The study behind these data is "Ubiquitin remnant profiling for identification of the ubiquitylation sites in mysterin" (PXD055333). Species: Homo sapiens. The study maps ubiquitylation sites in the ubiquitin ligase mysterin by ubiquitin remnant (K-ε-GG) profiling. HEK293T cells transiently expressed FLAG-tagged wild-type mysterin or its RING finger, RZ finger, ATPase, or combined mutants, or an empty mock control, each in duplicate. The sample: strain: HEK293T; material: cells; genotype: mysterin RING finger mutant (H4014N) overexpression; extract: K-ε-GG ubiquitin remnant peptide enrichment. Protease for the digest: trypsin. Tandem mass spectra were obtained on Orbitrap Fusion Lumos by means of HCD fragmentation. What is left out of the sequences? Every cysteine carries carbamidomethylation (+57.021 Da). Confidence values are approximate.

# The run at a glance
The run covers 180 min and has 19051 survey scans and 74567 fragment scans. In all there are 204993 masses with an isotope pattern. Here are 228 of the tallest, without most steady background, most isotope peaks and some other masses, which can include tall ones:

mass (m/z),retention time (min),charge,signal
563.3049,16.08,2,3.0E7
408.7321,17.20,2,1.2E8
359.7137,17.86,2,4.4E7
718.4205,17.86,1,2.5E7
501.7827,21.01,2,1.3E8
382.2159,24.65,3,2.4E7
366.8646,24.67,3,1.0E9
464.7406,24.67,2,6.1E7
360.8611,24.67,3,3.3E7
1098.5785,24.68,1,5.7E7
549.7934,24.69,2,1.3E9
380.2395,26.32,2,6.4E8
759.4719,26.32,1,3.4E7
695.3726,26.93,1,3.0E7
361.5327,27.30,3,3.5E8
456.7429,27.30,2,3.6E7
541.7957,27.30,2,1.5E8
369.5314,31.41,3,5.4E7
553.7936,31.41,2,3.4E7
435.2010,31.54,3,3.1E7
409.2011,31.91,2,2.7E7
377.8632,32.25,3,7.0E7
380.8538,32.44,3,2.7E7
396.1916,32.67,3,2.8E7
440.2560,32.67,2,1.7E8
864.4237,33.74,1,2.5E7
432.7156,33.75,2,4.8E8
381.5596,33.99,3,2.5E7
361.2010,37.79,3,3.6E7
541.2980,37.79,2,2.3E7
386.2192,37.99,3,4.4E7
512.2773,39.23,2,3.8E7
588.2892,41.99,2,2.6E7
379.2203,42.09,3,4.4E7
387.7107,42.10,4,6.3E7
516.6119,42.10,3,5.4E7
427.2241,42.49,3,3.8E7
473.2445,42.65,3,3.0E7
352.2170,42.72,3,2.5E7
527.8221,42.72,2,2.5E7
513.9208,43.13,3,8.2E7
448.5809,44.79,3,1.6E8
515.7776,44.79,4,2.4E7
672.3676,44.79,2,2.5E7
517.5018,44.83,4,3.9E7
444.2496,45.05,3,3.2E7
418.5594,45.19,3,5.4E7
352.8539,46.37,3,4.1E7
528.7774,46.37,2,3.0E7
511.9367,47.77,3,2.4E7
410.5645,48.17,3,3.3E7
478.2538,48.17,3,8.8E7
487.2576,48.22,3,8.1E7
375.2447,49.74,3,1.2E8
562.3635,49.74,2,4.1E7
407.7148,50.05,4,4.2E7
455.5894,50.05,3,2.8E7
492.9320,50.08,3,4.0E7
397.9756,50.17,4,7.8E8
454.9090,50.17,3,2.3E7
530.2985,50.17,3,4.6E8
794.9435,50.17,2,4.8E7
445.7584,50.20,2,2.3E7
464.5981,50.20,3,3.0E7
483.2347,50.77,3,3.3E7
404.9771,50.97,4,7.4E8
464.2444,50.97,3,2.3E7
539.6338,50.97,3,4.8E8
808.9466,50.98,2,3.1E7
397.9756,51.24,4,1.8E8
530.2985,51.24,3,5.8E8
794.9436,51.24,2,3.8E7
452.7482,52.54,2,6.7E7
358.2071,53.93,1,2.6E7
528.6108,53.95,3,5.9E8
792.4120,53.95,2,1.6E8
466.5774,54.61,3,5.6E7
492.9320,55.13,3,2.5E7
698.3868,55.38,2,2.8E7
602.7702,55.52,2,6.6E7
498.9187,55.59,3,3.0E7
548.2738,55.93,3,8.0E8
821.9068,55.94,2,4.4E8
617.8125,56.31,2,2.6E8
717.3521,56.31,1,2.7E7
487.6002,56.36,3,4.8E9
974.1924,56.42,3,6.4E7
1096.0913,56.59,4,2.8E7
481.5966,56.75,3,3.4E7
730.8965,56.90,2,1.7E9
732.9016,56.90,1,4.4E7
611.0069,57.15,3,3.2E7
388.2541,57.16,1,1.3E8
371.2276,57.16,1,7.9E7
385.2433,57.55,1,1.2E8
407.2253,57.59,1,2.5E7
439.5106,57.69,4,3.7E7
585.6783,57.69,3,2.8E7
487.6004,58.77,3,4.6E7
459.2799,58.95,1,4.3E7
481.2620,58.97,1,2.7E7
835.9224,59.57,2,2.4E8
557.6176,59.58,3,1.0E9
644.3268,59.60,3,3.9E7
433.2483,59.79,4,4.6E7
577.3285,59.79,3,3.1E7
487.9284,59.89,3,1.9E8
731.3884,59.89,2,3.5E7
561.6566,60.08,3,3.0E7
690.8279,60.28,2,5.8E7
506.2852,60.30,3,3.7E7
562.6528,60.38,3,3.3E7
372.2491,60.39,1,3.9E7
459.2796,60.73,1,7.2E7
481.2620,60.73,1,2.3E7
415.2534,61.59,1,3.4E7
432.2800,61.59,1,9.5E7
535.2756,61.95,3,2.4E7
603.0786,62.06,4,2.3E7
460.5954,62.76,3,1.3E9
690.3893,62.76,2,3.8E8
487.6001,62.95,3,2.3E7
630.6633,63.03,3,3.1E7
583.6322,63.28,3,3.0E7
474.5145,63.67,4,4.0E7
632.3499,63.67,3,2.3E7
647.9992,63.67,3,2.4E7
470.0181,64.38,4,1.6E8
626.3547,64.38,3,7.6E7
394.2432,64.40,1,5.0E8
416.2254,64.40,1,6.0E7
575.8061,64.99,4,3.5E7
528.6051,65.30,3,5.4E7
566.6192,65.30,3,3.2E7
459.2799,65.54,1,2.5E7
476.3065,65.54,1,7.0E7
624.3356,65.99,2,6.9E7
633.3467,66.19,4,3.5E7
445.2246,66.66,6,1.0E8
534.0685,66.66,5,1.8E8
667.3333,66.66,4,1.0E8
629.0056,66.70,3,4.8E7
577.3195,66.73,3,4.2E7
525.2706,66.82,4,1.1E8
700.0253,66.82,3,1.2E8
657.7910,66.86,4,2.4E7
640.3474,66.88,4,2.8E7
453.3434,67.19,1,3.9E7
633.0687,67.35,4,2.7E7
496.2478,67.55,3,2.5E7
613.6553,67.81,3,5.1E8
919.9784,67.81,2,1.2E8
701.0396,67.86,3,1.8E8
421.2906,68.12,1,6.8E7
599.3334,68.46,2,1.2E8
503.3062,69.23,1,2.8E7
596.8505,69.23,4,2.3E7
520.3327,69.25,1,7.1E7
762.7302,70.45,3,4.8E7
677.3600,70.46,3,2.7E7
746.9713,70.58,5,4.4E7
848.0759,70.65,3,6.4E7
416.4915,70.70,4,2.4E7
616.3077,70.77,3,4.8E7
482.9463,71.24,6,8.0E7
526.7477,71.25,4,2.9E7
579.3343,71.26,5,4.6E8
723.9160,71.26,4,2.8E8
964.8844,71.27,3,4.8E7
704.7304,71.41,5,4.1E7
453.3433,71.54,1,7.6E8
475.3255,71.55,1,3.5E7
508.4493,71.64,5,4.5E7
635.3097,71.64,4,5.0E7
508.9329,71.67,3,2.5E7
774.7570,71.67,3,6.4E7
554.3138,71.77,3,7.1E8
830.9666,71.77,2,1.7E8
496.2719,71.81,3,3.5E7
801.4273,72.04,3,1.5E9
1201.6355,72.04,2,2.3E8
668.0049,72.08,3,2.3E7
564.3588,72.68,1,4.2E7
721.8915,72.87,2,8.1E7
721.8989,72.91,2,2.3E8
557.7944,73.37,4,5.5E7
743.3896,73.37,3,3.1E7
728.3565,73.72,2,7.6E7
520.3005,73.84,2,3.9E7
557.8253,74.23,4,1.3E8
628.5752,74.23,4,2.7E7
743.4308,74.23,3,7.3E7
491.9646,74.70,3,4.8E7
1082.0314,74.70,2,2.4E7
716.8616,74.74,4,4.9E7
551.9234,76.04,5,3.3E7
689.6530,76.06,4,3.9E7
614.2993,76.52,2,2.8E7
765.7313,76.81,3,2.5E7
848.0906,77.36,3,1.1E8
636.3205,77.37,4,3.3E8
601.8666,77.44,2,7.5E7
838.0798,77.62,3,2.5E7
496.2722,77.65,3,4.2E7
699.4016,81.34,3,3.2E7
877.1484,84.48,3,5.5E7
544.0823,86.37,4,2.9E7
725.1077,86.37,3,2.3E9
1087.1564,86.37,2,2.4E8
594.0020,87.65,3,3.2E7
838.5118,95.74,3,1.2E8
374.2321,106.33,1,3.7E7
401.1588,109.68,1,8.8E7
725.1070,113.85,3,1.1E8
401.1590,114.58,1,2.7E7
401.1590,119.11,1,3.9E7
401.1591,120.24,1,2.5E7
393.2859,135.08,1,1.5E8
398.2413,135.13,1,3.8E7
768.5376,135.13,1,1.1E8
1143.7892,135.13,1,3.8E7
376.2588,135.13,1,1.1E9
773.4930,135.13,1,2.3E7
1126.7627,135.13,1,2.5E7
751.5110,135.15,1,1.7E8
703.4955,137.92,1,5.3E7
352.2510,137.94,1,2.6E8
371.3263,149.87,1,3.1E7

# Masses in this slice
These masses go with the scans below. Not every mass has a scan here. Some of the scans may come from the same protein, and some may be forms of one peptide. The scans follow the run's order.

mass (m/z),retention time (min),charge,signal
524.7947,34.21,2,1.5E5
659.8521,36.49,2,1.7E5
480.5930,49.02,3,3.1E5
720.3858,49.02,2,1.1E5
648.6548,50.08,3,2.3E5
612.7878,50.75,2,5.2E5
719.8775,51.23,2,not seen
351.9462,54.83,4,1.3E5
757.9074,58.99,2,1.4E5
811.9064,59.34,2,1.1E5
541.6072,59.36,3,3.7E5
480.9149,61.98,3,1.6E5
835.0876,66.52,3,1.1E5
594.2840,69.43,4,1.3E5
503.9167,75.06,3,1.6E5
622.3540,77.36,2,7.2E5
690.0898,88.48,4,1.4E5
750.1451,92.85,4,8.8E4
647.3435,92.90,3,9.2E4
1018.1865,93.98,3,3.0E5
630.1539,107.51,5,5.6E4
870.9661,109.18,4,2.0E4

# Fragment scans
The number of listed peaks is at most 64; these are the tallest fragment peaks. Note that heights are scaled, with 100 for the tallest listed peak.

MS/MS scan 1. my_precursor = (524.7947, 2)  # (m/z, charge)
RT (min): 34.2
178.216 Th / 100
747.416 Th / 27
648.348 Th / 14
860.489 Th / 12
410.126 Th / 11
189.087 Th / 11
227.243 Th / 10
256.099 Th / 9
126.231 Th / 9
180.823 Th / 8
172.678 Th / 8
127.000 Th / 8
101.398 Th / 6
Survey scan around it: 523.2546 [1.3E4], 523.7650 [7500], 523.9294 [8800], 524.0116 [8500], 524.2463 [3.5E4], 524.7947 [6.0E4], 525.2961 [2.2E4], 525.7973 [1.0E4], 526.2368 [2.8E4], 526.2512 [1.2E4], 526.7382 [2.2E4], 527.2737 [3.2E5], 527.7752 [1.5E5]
Proposed peptide: STIVK(gg)QMK
Probability correct: 85%
Alternatives: anything else - 15%
From: Guanine nucleotide-binding protein G(i) subunit alpha-3 (GNAI3, P08754) (or a close relative)
Peaks accounted for: 189.09 -> b2, 648.35 -> y4, 747.42 -> y5, 860.49 -> y6

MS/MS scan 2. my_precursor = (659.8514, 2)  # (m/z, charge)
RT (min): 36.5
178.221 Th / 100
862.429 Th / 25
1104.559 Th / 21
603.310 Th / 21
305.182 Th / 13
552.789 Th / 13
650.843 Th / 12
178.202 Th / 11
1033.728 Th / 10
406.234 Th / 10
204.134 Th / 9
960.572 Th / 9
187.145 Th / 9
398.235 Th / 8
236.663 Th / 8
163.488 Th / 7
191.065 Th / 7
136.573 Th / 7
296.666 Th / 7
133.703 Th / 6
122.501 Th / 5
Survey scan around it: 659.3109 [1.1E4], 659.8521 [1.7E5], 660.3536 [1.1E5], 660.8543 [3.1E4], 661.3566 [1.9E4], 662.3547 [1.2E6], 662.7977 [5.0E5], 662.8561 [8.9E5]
Proposed peptide: LTK(gg)DNNLTTGK
Probability correct: 99%
From: CTP synthase 1 (CTPS1, P17812)
Peaks accounted for: 187.15 -> a2, 204.13 -> y2, 305.18 -> y3, 406.23 -> y4, 552.79 -> y9++, 603.31 -> y10++, 650.84 -> precursor-H2O++, 862.43 -> y8, 1104.56 -> y9

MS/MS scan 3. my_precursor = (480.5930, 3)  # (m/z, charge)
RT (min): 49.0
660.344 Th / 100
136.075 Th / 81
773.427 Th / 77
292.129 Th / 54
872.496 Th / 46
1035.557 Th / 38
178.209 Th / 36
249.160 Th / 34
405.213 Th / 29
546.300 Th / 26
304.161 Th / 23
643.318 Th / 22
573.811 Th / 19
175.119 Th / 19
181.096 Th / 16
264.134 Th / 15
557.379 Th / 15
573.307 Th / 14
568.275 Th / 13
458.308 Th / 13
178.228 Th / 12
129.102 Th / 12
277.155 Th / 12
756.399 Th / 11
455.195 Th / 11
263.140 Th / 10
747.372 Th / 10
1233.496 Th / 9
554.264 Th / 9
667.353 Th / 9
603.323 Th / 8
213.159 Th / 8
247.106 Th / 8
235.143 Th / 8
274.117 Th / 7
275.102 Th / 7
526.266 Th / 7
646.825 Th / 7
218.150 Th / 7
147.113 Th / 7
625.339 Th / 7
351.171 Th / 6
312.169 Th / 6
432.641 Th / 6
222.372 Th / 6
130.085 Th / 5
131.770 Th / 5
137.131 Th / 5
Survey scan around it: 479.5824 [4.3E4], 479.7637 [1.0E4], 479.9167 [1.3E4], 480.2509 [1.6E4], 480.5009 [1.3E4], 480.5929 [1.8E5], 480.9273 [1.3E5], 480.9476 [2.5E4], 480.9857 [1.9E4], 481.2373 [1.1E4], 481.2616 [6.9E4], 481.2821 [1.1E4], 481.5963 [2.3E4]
Proposed peptide: IYQYVINK(gg)ER
Probability correct: 99%
From: CTP synthase 1 (CTPS1, P17812)
Peaks accounted for: 136.08 -> imm(Y), 175.12 -> y1, 213.16 -> internal VI, 235.14 -> internal YV-CO, 249.16 -> a2, 263.14 -> internal YV, 264.13 -> internal YQ-CO, 277.16 -> b2, 292.13 -> internal YQ, 304.16 -> y2, 405.21 -> b3, 455.20 -> internal YQY, 546.30 -> y3, 554.26 -> internal YQYV, 568.28 -> b4, 573.31 -> y8-H2O++, 573.81 -> y8-H2O++ iso1, 643.32 -> y4-NH3, 660.34 -> y4, 756.40 -> y5-NH3, 773.43 -> y5, 872.50 -> y6, 1035.56 -> y7

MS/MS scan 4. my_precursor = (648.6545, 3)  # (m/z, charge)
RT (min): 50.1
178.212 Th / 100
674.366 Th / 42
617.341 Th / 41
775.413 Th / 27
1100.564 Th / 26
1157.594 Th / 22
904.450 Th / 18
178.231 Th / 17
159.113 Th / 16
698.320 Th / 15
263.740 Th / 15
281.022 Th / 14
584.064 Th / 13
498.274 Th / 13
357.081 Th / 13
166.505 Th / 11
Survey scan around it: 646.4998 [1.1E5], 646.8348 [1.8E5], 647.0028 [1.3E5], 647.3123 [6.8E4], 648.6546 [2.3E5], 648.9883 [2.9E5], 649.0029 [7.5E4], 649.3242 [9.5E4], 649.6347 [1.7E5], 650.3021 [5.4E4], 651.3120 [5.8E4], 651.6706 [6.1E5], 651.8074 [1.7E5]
Proposed peptide: SGQGDALASGPVETGPMK(gg)K
Probability correct: 85%
Alternatives: anything else - 15%
From: Serine/threonine-protein kinase mTOR (MTOR, P42345)
Peaks accounted for: 617.34 -> y4, 674.37 -> y5, 775.41 -> y6, 904.45 -> y7, 1100.56 -> y9, 1157.59 -> y10

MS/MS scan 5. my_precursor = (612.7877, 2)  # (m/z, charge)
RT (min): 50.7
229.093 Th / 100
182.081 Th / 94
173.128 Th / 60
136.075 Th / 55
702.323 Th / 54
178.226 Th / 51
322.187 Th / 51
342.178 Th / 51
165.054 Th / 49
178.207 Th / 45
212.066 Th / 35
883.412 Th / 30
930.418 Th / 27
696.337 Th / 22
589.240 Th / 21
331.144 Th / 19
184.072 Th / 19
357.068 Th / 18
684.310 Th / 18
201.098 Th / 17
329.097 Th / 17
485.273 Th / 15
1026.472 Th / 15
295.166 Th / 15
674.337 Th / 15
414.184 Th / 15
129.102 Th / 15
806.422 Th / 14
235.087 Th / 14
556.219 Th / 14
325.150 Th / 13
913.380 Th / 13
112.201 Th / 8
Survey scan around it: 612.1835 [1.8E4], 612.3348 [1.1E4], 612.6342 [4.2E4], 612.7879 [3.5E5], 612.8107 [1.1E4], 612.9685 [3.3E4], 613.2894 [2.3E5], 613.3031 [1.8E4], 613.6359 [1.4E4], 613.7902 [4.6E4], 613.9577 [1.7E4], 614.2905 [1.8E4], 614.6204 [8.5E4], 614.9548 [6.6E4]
Proposed peptide: NNLK(gg)ECGLY
Probability correct: 99%
From: Guanine nucleotide-binding protein G(i) subunit alpha-3 (GNAI3, P08754)
Peaks accounted for: 136.08 -> imm(Y), 182.08 -> y1, 201.10 -> a2, 212.07 -> b2-NH3, 229.09 -> b2, 295.17 -> y2, 325.15 -> b3-NH3, 331.14 -> internal CGL, 342.18 -> b3, 485.27 -> internal LK(gg)E, 589.24 -> internal K(gg)ECG, 696.34 -> b5-NH3, 883.41 -> y6, 913.38 -> b7-NH3, 930.42 -> b7, 1026.47 -> b8-NH3

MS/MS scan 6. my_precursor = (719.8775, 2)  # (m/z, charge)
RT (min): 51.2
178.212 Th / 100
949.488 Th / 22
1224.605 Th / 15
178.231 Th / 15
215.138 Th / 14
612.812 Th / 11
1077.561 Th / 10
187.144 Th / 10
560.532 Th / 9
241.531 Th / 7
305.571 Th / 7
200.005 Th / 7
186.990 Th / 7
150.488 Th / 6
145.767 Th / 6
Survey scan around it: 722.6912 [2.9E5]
Proposed peptide: TLFQTK(gg)NSVMR
Probability correct: 90%
From: CTP synthase 1 (CTPS1, P17812)
Peaks accounted for: 187.14 -> a2, 215.14 -> b2, 612.81 -> y9++, 949.49 -> y7, 1077.56 -> y8, 1224.61 -> y9

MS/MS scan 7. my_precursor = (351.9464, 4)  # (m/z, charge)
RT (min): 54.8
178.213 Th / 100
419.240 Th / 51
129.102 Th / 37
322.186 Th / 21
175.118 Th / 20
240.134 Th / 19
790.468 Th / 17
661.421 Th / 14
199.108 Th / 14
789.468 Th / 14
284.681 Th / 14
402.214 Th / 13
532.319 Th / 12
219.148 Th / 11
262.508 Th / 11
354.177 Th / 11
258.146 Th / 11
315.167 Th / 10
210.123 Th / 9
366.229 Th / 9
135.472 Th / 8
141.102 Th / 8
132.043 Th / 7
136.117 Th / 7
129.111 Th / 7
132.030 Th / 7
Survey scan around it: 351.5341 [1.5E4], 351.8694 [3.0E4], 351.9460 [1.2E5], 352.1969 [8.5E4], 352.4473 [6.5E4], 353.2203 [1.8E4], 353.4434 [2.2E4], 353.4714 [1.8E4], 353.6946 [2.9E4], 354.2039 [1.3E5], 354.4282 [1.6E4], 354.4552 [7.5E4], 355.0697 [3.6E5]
Proposed peptide: EKFPEK(gg)IPFR
Probability correct: 80%
Alternatives: EK(gg)FPEKIPFR - 20%
The doubt is over which residue is modified.
From: Serine/threonine-protein kinase mTOR (MTOR, P42345)
Peaks accounted for, assuming the first: 175.12 -> y1, 210.12 -> y3++, 240.13 -> b2-H2O, 258.15 -> b2, 322.19 -> y2, 402.21 -> y3-NH3, 419.24 -> y3, 532.32 -> y4

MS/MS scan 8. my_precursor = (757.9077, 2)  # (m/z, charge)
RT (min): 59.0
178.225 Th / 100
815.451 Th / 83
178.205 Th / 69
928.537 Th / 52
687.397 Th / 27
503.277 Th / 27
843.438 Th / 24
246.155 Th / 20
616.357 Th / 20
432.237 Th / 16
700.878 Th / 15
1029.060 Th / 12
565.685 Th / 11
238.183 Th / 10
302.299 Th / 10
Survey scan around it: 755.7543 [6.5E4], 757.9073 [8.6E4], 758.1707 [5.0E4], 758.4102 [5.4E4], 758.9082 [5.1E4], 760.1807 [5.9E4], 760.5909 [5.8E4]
Proposed peptide: GTEGK(gg)IQAIAWAR
Probability correct: 99%
From: CTP synthase 1 (CTPS1, P17812)
Peaks accounted for: 246.16 -> y2, 432.24 -> y3, 503.28 -> y4, 616.36 -> y5, 687.40 -> y6, 815.45 -> y7, 928.54 -> y8

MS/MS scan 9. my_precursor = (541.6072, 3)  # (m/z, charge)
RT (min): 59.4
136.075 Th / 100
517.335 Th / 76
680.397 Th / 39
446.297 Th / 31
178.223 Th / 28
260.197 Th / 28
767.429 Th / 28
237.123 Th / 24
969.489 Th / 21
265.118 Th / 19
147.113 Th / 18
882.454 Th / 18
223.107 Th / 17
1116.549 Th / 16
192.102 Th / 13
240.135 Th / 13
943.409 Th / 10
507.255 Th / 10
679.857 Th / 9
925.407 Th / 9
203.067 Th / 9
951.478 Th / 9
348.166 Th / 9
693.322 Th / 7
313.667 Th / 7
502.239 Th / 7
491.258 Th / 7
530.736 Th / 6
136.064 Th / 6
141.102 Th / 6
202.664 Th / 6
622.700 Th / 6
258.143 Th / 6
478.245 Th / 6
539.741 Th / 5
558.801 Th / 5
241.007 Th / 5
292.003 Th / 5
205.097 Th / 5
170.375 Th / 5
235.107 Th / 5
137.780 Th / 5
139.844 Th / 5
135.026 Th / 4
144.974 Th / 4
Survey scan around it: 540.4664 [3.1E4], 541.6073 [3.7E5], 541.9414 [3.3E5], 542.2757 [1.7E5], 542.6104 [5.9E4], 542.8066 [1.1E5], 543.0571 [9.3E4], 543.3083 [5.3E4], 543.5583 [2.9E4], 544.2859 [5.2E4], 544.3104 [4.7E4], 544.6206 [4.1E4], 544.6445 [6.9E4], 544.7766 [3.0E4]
Proposed peptide: YTK(gg)FSDSYASVIK
Probability correct: 99%
From: CTP synthase 1 (CTPS1, P17812)
Peaks accounted for: 136.08 -> imm(Y), 147.11 -> y1, 203.07 -> internal SD, 235.11 -> internal FS, 237.12 -> a2, 240.14 -> internal ASV-H2O, 258.14 -> internal ASV, 260.20 -> y2, 265.12 -> b2, 446.30 -> y4, 491.26 -> internal TK(gg)F, 507.26 -> b3, 517.34 -> y5, 679.86 -> y11++, 680.40 -> y6, 767.43 -> y7, 882.45 -> y8, 925.41 -> b7-H2O, 943.41 -> b7, 951.48 -> y9-H2O, 969.49 -> y9, 1116.55 -> y10

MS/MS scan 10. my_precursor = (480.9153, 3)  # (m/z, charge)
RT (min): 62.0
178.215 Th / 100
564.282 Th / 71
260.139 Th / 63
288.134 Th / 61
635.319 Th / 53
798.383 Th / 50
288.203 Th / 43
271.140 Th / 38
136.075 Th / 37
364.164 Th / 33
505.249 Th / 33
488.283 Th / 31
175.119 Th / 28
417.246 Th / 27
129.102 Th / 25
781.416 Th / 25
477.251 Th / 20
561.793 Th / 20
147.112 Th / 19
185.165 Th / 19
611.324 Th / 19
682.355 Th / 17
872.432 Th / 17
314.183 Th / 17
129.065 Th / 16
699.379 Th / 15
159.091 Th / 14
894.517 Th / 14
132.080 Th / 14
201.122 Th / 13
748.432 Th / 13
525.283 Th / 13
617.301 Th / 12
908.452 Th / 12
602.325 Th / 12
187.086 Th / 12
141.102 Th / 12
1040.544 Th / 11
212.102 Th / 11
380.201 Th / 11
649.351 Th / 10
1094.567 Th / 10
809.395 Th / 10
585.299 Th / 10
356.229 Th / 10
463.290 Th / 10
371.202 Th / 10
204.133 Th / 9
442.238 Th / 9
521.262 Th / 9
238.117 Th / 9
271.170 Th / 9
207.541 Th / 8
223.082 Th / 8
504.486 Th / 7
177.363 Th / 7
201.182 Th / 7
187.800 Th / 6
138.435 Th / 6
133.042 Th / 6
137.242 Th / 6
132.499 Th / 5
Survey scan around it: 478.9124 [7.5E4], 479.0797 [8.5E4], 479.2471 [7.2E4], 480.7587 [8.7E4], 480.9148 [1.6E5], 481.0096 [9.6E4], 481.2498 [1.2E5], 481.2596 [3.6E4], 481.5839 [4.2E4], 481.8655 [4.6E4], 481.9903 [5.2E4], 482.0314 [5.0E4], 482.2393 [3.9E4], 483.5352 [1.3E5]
Proposed peptide: TWLK(gg)YASLCGK
Probability correct: 99%
From: Serine/threonine-protein kinase mTOR (MTOR, P42345)
Peaks accounted for: 129.10 -> y1-H2O, 133.04 -> imm(C(cam)), 136.08 -> imm(Y), 147.11 -> y1, 159.09 -> imm(W), 204.13 -> y2, 260.14 -> a2, 288.13 -> b2, 364.16 -> y3, 477.25 -> y4, 564.28 -> y5, 617.30 -> y6-H2O, 635.32 -> y6, 798.38 -> y7

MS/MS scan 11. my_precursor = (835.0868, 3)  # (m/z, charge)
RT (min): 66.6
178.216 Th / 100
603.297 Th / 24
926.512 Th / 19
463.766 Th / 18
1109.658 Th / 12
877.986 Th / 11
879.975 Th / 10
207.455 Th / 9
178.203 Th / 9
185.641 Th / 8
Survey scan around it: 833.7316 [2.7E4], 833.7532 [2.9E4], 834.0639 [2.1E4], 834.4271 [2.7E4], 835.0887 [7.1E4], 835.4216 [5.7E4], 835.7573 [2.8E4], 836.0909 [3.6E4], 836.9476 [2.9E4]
Proposed peptide: IVK(gg)GYTLADEEEDPLIYQHR
Probability correct: 60%
Alternatives: anything else - 40%
From: Serine/threonine-protein kinase mTOR (MTOR, P42345), if the peptide is right
Peaks accounted for: 463.77 -> y7++, 603.30 -> y4, 926.51 -> y7

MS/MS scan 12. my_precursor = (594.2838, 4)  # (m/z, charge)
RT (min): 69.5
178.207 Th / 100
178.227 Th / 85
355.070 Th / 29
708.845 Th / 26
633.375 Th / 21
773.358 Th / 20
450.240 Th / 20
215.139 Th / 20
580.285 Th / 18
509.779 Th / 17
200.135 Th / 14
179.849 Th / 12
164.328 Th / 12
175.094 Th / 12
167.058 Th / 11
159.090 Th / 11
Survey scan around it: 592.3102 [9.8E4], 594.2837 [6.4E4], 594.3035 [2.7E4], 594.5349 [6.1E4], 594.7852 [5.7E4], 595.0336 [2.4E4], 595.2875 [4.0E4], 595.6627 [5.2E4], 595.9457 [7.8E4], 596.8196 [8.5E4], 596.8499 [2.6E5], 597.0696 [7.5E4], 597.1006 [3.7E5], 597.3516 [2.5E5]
Proposed peptide: EIEQSK(gg)EAWEMHEFLTPR
Probability correct: 90%
From: InaD-like protein (PATJ, Q8NI35)
Peaks accounted for: 159.09 -> imm(W), 215.14 -> a2, 450.24 -> y7++, 580.29 -> y9++, 633.38 -> y5, 708.85 -> y11++, 773.36 -> y12++

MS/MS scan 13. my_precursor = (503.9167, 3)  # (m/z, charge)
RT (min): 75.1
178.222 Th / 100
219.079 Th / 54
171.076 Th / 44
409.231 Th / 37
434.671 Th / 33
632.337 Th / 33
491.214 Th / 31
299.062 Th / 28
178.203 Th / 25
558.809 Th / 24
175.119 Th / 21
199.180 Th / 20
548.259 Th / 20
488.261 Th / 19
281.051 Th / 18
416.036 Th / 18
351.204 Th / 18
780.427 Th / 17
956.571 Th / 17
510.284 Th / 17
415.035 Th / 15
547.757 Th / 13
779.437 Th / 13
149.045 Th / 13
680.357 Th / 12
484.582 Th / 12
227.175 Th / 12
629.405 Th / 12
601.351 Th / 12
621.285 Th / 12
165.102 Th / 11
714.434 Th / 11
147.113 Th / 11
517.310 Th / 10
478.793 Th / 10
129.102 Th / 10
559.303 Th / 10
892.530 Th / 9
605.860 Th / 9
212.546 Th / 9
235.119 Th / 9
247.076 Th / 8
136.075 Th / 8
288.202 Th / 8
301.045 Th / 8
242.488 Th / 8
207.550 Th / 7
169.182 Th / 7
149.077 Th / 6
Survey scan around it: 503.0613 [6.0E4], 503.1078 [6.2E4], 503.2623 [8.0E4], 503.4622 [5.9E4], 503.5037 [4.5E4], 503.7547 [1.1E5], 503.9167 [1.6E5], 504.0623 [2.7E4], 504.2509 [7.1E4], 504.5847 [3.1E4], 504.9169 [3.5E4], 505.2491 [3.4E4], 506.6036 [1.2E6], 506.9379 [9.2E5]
Proposed peptide: DMFCK(gg)ILHGFK
Probability correct: 99%
From: Transportin-1 (TNPO1, Q92973)
Peaks accounted for: 129.10 -> y1-H2O, 147.11 -> y1, 219.08 -> a2, 247.08 -> b2, 351.20 -> y3, 478.79 -> y7++, 488.26 -> y4, 558.81 -> y8++, 601.35 -> y5, 632.34 -> y9++, 714.43 -> y6, 956.57 -> y7

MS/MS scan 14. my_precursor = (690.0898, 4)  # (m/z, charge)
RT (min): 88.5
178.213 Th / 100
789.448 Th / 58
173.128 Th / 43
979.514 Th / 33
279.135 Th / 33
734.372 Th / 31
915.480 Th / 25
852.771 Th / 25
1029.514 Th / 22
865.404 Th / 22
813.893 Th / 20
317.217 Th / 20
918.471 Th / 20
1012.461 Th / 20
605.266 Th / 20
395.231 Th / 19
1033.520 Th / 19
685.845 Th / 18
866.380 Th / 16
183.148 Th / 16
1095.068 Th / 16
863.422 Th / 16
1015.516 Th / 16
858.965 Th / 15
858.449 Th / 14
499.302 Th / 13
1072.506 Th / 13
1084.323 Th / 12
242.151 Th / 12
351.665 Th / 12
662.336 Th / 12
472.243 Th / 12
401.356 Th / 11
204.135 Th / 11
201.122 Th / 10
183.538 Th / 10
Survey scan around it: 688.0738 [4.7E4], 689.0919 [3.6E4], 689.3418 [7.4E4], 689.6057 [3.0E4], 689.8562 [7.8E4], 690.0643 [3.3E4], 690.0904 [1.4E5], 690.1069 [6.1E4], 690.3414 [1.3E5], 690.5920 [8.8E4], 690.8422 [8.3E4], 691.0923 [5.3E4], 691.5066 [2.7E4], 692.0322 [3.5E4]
Proposed peptide: GFRDEPYFK(gg)EELVDEPFLDLGK
Probability correct: 90%
From: InaD-like protein (PATJ, Q8NI35)
Peaks accounted for: 204.14 -> y2, 317.22 -> y3, 351.67 -> b6++, 395.23 -> y7++, 605.27 -> b5, 685.85 -> precursor-NH3++++, 789.45 -> y7, 1012.46 -> b8, 1015.52 -> y9-H2O, 1033.52 -> y9

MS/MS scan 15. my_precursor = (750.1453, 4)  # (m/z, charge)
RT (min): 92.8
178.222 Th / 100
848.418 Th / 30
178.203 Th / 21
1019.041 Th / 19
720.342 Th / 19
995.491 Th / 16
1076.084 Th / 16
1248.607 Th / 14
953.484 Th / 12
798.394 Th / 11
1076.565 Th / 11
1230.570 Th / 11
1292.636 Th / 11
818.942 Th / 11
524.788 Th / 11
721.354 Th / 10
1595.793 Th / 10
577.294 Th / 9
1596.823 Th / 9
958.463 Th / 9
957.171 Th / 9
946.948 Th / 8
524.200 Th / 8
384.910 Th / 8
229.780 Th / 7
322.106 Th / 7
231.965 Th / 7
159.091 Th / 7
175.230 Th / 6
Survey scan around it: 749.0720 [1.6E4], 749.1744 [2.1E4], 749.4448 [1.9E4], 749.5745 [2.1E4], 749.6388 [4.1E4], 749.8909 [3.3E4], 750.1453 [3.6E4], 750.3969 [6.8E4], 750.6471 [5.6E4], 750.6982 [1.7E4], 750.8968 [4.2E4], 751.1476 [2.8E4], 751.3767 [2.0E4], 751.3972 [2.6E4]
Proposed peptide: KGDYLGK(gg)TVQVVPHITDAIQEWVMR
Probability correct: 80%
Alternatives: K(gg)GDYLGKTVQVVPHITDAIQEWVMR - 10%
The doubt is over which residue is modified.
From: CTP synthase 1 (CTPS1, P17812)
Peaks accounted for, assuming the first: 159.09 -> imm(W), 577.29 -> b5, 720.34 -> y5, 798.39 -> y13++, 818.94 -> b14++, 848.42 -> y6, 957.17 -> y24+++, 1019.04 -> b18++, 1076.57 -> b9, 1230.57 -> y10-H2O, 1248.61 -> y10, 1595.79 -> y13

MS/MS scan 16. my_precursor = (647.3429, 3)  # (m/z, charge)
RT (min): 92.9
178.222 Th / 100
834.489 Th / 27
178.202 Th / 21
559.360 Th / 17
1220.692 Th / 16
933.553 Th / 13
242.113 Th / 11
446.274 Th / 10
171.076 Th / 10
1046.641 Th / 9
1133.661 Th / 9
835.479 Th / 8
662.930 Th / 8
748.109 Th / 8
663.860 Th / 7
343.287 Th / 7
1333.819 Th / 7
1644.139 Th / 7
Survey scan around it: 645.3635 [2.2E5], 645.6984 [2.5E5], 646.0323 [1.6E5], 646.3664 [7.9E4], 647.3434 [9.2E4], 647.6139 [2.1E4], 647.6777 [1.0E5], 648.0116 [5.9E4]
Proposed peptide: STAMDTLSSLVFQLGK(gg)K
Probability correct: 90%
From: Serine/threonine-protein kinase mTOR (MTOR, P42345)
Peaks accounted for: 171.08 -> b2-H2O, 242.11 -> b3-H2O, 446.27 -> y3, 559.36 -> y4, 834.49 -> y6, 933.55 -> y7, 1046.64 -> y8, 1133.66 -> y9, 1220.69 -> y10

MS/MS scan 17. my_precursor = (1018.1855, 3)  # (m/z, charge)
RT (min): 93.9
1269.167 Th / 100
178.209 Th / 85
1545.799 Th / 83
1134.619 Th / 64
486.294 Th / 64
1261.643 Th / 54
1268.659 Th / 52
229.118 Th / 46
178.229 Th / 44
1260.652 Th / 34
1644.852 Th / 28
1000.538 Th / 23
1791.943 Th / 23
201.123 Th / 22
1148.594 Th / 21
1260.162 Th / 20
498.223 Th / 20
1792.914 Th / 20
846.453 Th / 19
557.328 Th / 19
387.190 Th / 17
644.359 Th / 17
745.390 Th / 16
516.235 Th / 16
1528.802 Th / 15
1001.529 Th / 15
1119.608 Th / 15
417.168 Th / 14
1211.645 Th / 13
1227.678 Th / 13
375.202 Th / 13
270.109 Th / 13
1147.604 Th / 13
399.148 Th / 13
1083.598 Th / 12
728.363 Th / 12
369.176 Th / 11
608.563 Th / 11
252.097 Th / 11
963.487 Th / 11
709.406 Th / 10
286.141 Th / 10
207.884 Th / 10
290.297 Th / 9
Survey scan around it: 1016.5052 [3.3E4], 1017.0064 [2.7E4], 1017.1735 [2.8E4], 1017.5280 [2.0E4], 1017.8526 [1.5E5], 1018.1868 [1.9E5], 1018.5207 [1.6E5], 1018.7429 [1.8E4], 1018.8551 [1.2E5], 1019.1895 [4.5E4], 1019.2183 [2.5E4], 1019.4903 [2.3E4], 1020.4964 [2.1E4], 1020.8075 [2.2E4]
Proposed peptide: (ac)-MAAGSAPMQLHLRATIRM(ox)K(gg)DGLCVPR
Probability correct: 50%
Alternatives: (ac)-M(ox)AAGSAPMQLHLRATIRMK(gg)DGLCVPR - 5%; anything else - 45%
The doubt is over which residue is modified.
From: Apolipoprotein M (APOM, O95445), if the peptide is right
Peaks accounted for, assuming the first: 644.36 -> y5, 846.45 -> b16++, 1083.60 -> y17++, 1147.60 -> y18++, 1261.64 -> b22++

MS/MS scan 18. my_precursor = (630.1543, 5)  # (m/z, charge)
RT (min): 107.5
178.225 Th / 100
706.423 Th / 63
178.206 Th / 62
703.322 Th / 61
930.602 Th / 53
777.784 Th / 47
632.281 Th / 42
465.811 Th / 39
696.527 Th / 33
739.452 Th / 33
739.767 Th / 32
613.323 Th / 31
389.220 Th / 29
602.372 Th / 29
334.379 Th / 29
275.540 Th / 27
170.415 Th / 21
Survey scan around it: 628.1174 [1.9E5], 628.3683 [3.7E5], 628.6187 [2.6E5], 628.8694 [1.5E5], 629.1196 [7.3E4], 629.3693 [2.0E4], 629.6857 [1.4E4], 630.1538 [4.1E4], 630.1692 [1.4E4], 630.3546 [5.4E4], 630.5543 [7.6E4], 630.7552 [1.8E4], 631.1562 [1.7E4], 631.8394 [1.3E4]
Proposed peptide: K(gg)CSAAALDVLANVYRDELLPHILPLLK
Probability correct: 60%
Alternatives: anything else - 40%
From: Transportin-1 (TNPO1, Q92973), if the peptide is right
Peaks accounted for: 465.81 -> y8++, 632.28 -> b5, 703.32 -> b6, 706.42 -> y18+++, 739.45 -> y19+++, 777.78 -> y20+++, 930.60 -> y8

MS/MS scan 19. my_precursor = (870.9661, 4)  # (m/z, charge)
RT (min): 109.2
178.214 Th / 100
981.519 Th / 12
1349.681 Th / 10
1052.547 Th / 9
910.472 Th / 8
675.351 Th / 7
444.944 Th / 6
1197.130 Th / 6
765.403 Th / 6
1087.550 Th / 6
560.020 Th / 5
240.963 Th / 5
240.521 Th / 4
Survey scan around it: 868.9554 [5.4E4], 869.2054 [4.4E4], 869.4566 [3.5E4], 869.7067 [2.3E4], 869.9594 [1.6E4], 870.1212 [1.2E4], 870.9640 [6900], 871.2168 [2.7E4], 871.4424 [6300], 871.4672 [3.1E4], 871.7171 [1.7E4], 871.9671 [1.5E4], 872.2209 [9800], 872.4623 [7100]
Proposed peptide: GPTPAILESLISINNK(gg)LQQPEAAAGVLEYAMK
Probability correct: 60%
Alternatives: anything else - 40%
From: Serine/threonine-protein kinase mTOR (MTOR, P42345), if the peptide is right
Peaks accounted for: 910.47 -> y8, 981.52 -> y9, 1052.55 -> y10, 1349.68 -> y13

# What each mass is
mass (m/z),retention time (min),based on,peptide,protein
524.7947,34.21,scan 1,STIVK(gg)QMK,GNAI3 (or a close relative)
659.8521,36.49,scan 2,LTK(gg)DNNLTTGK,CTPS1
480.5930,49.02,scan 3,IYQYVINK(gg)ER,CTPS1
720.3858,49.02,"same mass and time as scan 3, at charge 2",IYQYVINK(gg)ER,CTPS1
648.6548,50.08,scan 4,SGQGDALASGPVETGPMK(gg)K,MTOR
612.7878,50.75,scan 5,NNLK(gg)ECGLY,GNAI3
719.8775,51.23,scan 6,TLFQTK(gg)NSVMR,CTPS1
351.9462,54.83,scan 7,EKFPEK(gg)IPFR (site uncertain),MTOR
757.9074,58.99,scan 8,GTEGK(gg)IQAIAWAR,CTPS1
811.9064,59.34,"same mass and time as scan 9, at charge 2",YTK(gg)FSDSYASVIK,CTPS1
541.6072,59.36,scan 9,YTK(gg)FSDSYASVIK,CTPS1
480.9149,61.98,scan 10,TWLK(gg)YASLCGK,MTOR
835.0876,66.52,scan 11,IVK(gg)GYTLADEEEDPLIYQHR (uncertain),"MTOR, if the peptide is right"
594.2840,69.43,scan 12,EIEQSK(gg)EAWEMHEFLTPR,PATJ
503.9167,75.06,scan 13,DMFCK(gg)ILHGFK,TNPO1
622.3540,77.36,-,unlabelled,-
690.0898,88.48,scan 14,GFRDEPYFK(gg)EELVDEPFLDLGK,PATJ
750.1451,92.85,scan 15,KGDYLGK(gg)TVQVVPHITDAIQEWVMR (site uncertain),CTPS1
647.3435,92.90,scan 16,STAMDTLSSLVFQLGK(gg)K,MTOR
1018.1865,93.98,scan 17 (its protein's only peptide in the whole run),(ac)-MAAGSAPMQLHLRATIRM(ox)K(gg)DGLCVPR (only a guess),"APOM, if the peptide is right (rests on one peptide)"
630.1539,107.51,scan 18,K(gg)CSAAALDVLANVYRDELLPHILPLLK (uncertain),"TNPO1, if the peptide is right"
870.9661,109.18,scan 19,GPTPAILESLISINNK(gg)LQQPEAAAGVLEYAMK (uncertain),"MTOR, if the peptide is right"

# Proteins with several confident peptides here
- Scans 1 and 5: 2 peptides of Guanine nucleotide-binding protein G(i) subunit alpha-3 (GNAI3, P08754). These scans cover residues 47-54 and 346-354 of its 354 residues. 1 of the peptides could also come from a close relative.
- Scans 2, 3, 6, 8, 9 and 15: 6 peptides of CTP synthase 1 (CTPS1, P17812). These scans cover residues 82-127, 307-319, 377-389 and 455-465 of its 591 residues.
- Scans 4, 7, 10 and 16: 4 peptides of Serine/threonine-protein kinase mTOR (MTOR, P42345). These scans cover residues 1171-1187, 1239-1257, 1652-1662 and 2369-2378 of its 2549 residues. Scans 11 and 19 may belong here too.
- Scans 12 and 14: 2 peptides of InaD-like protein (PATJ, Q8NI35). These scans cover residues 814-835 and 843-860 of its 1801 residues.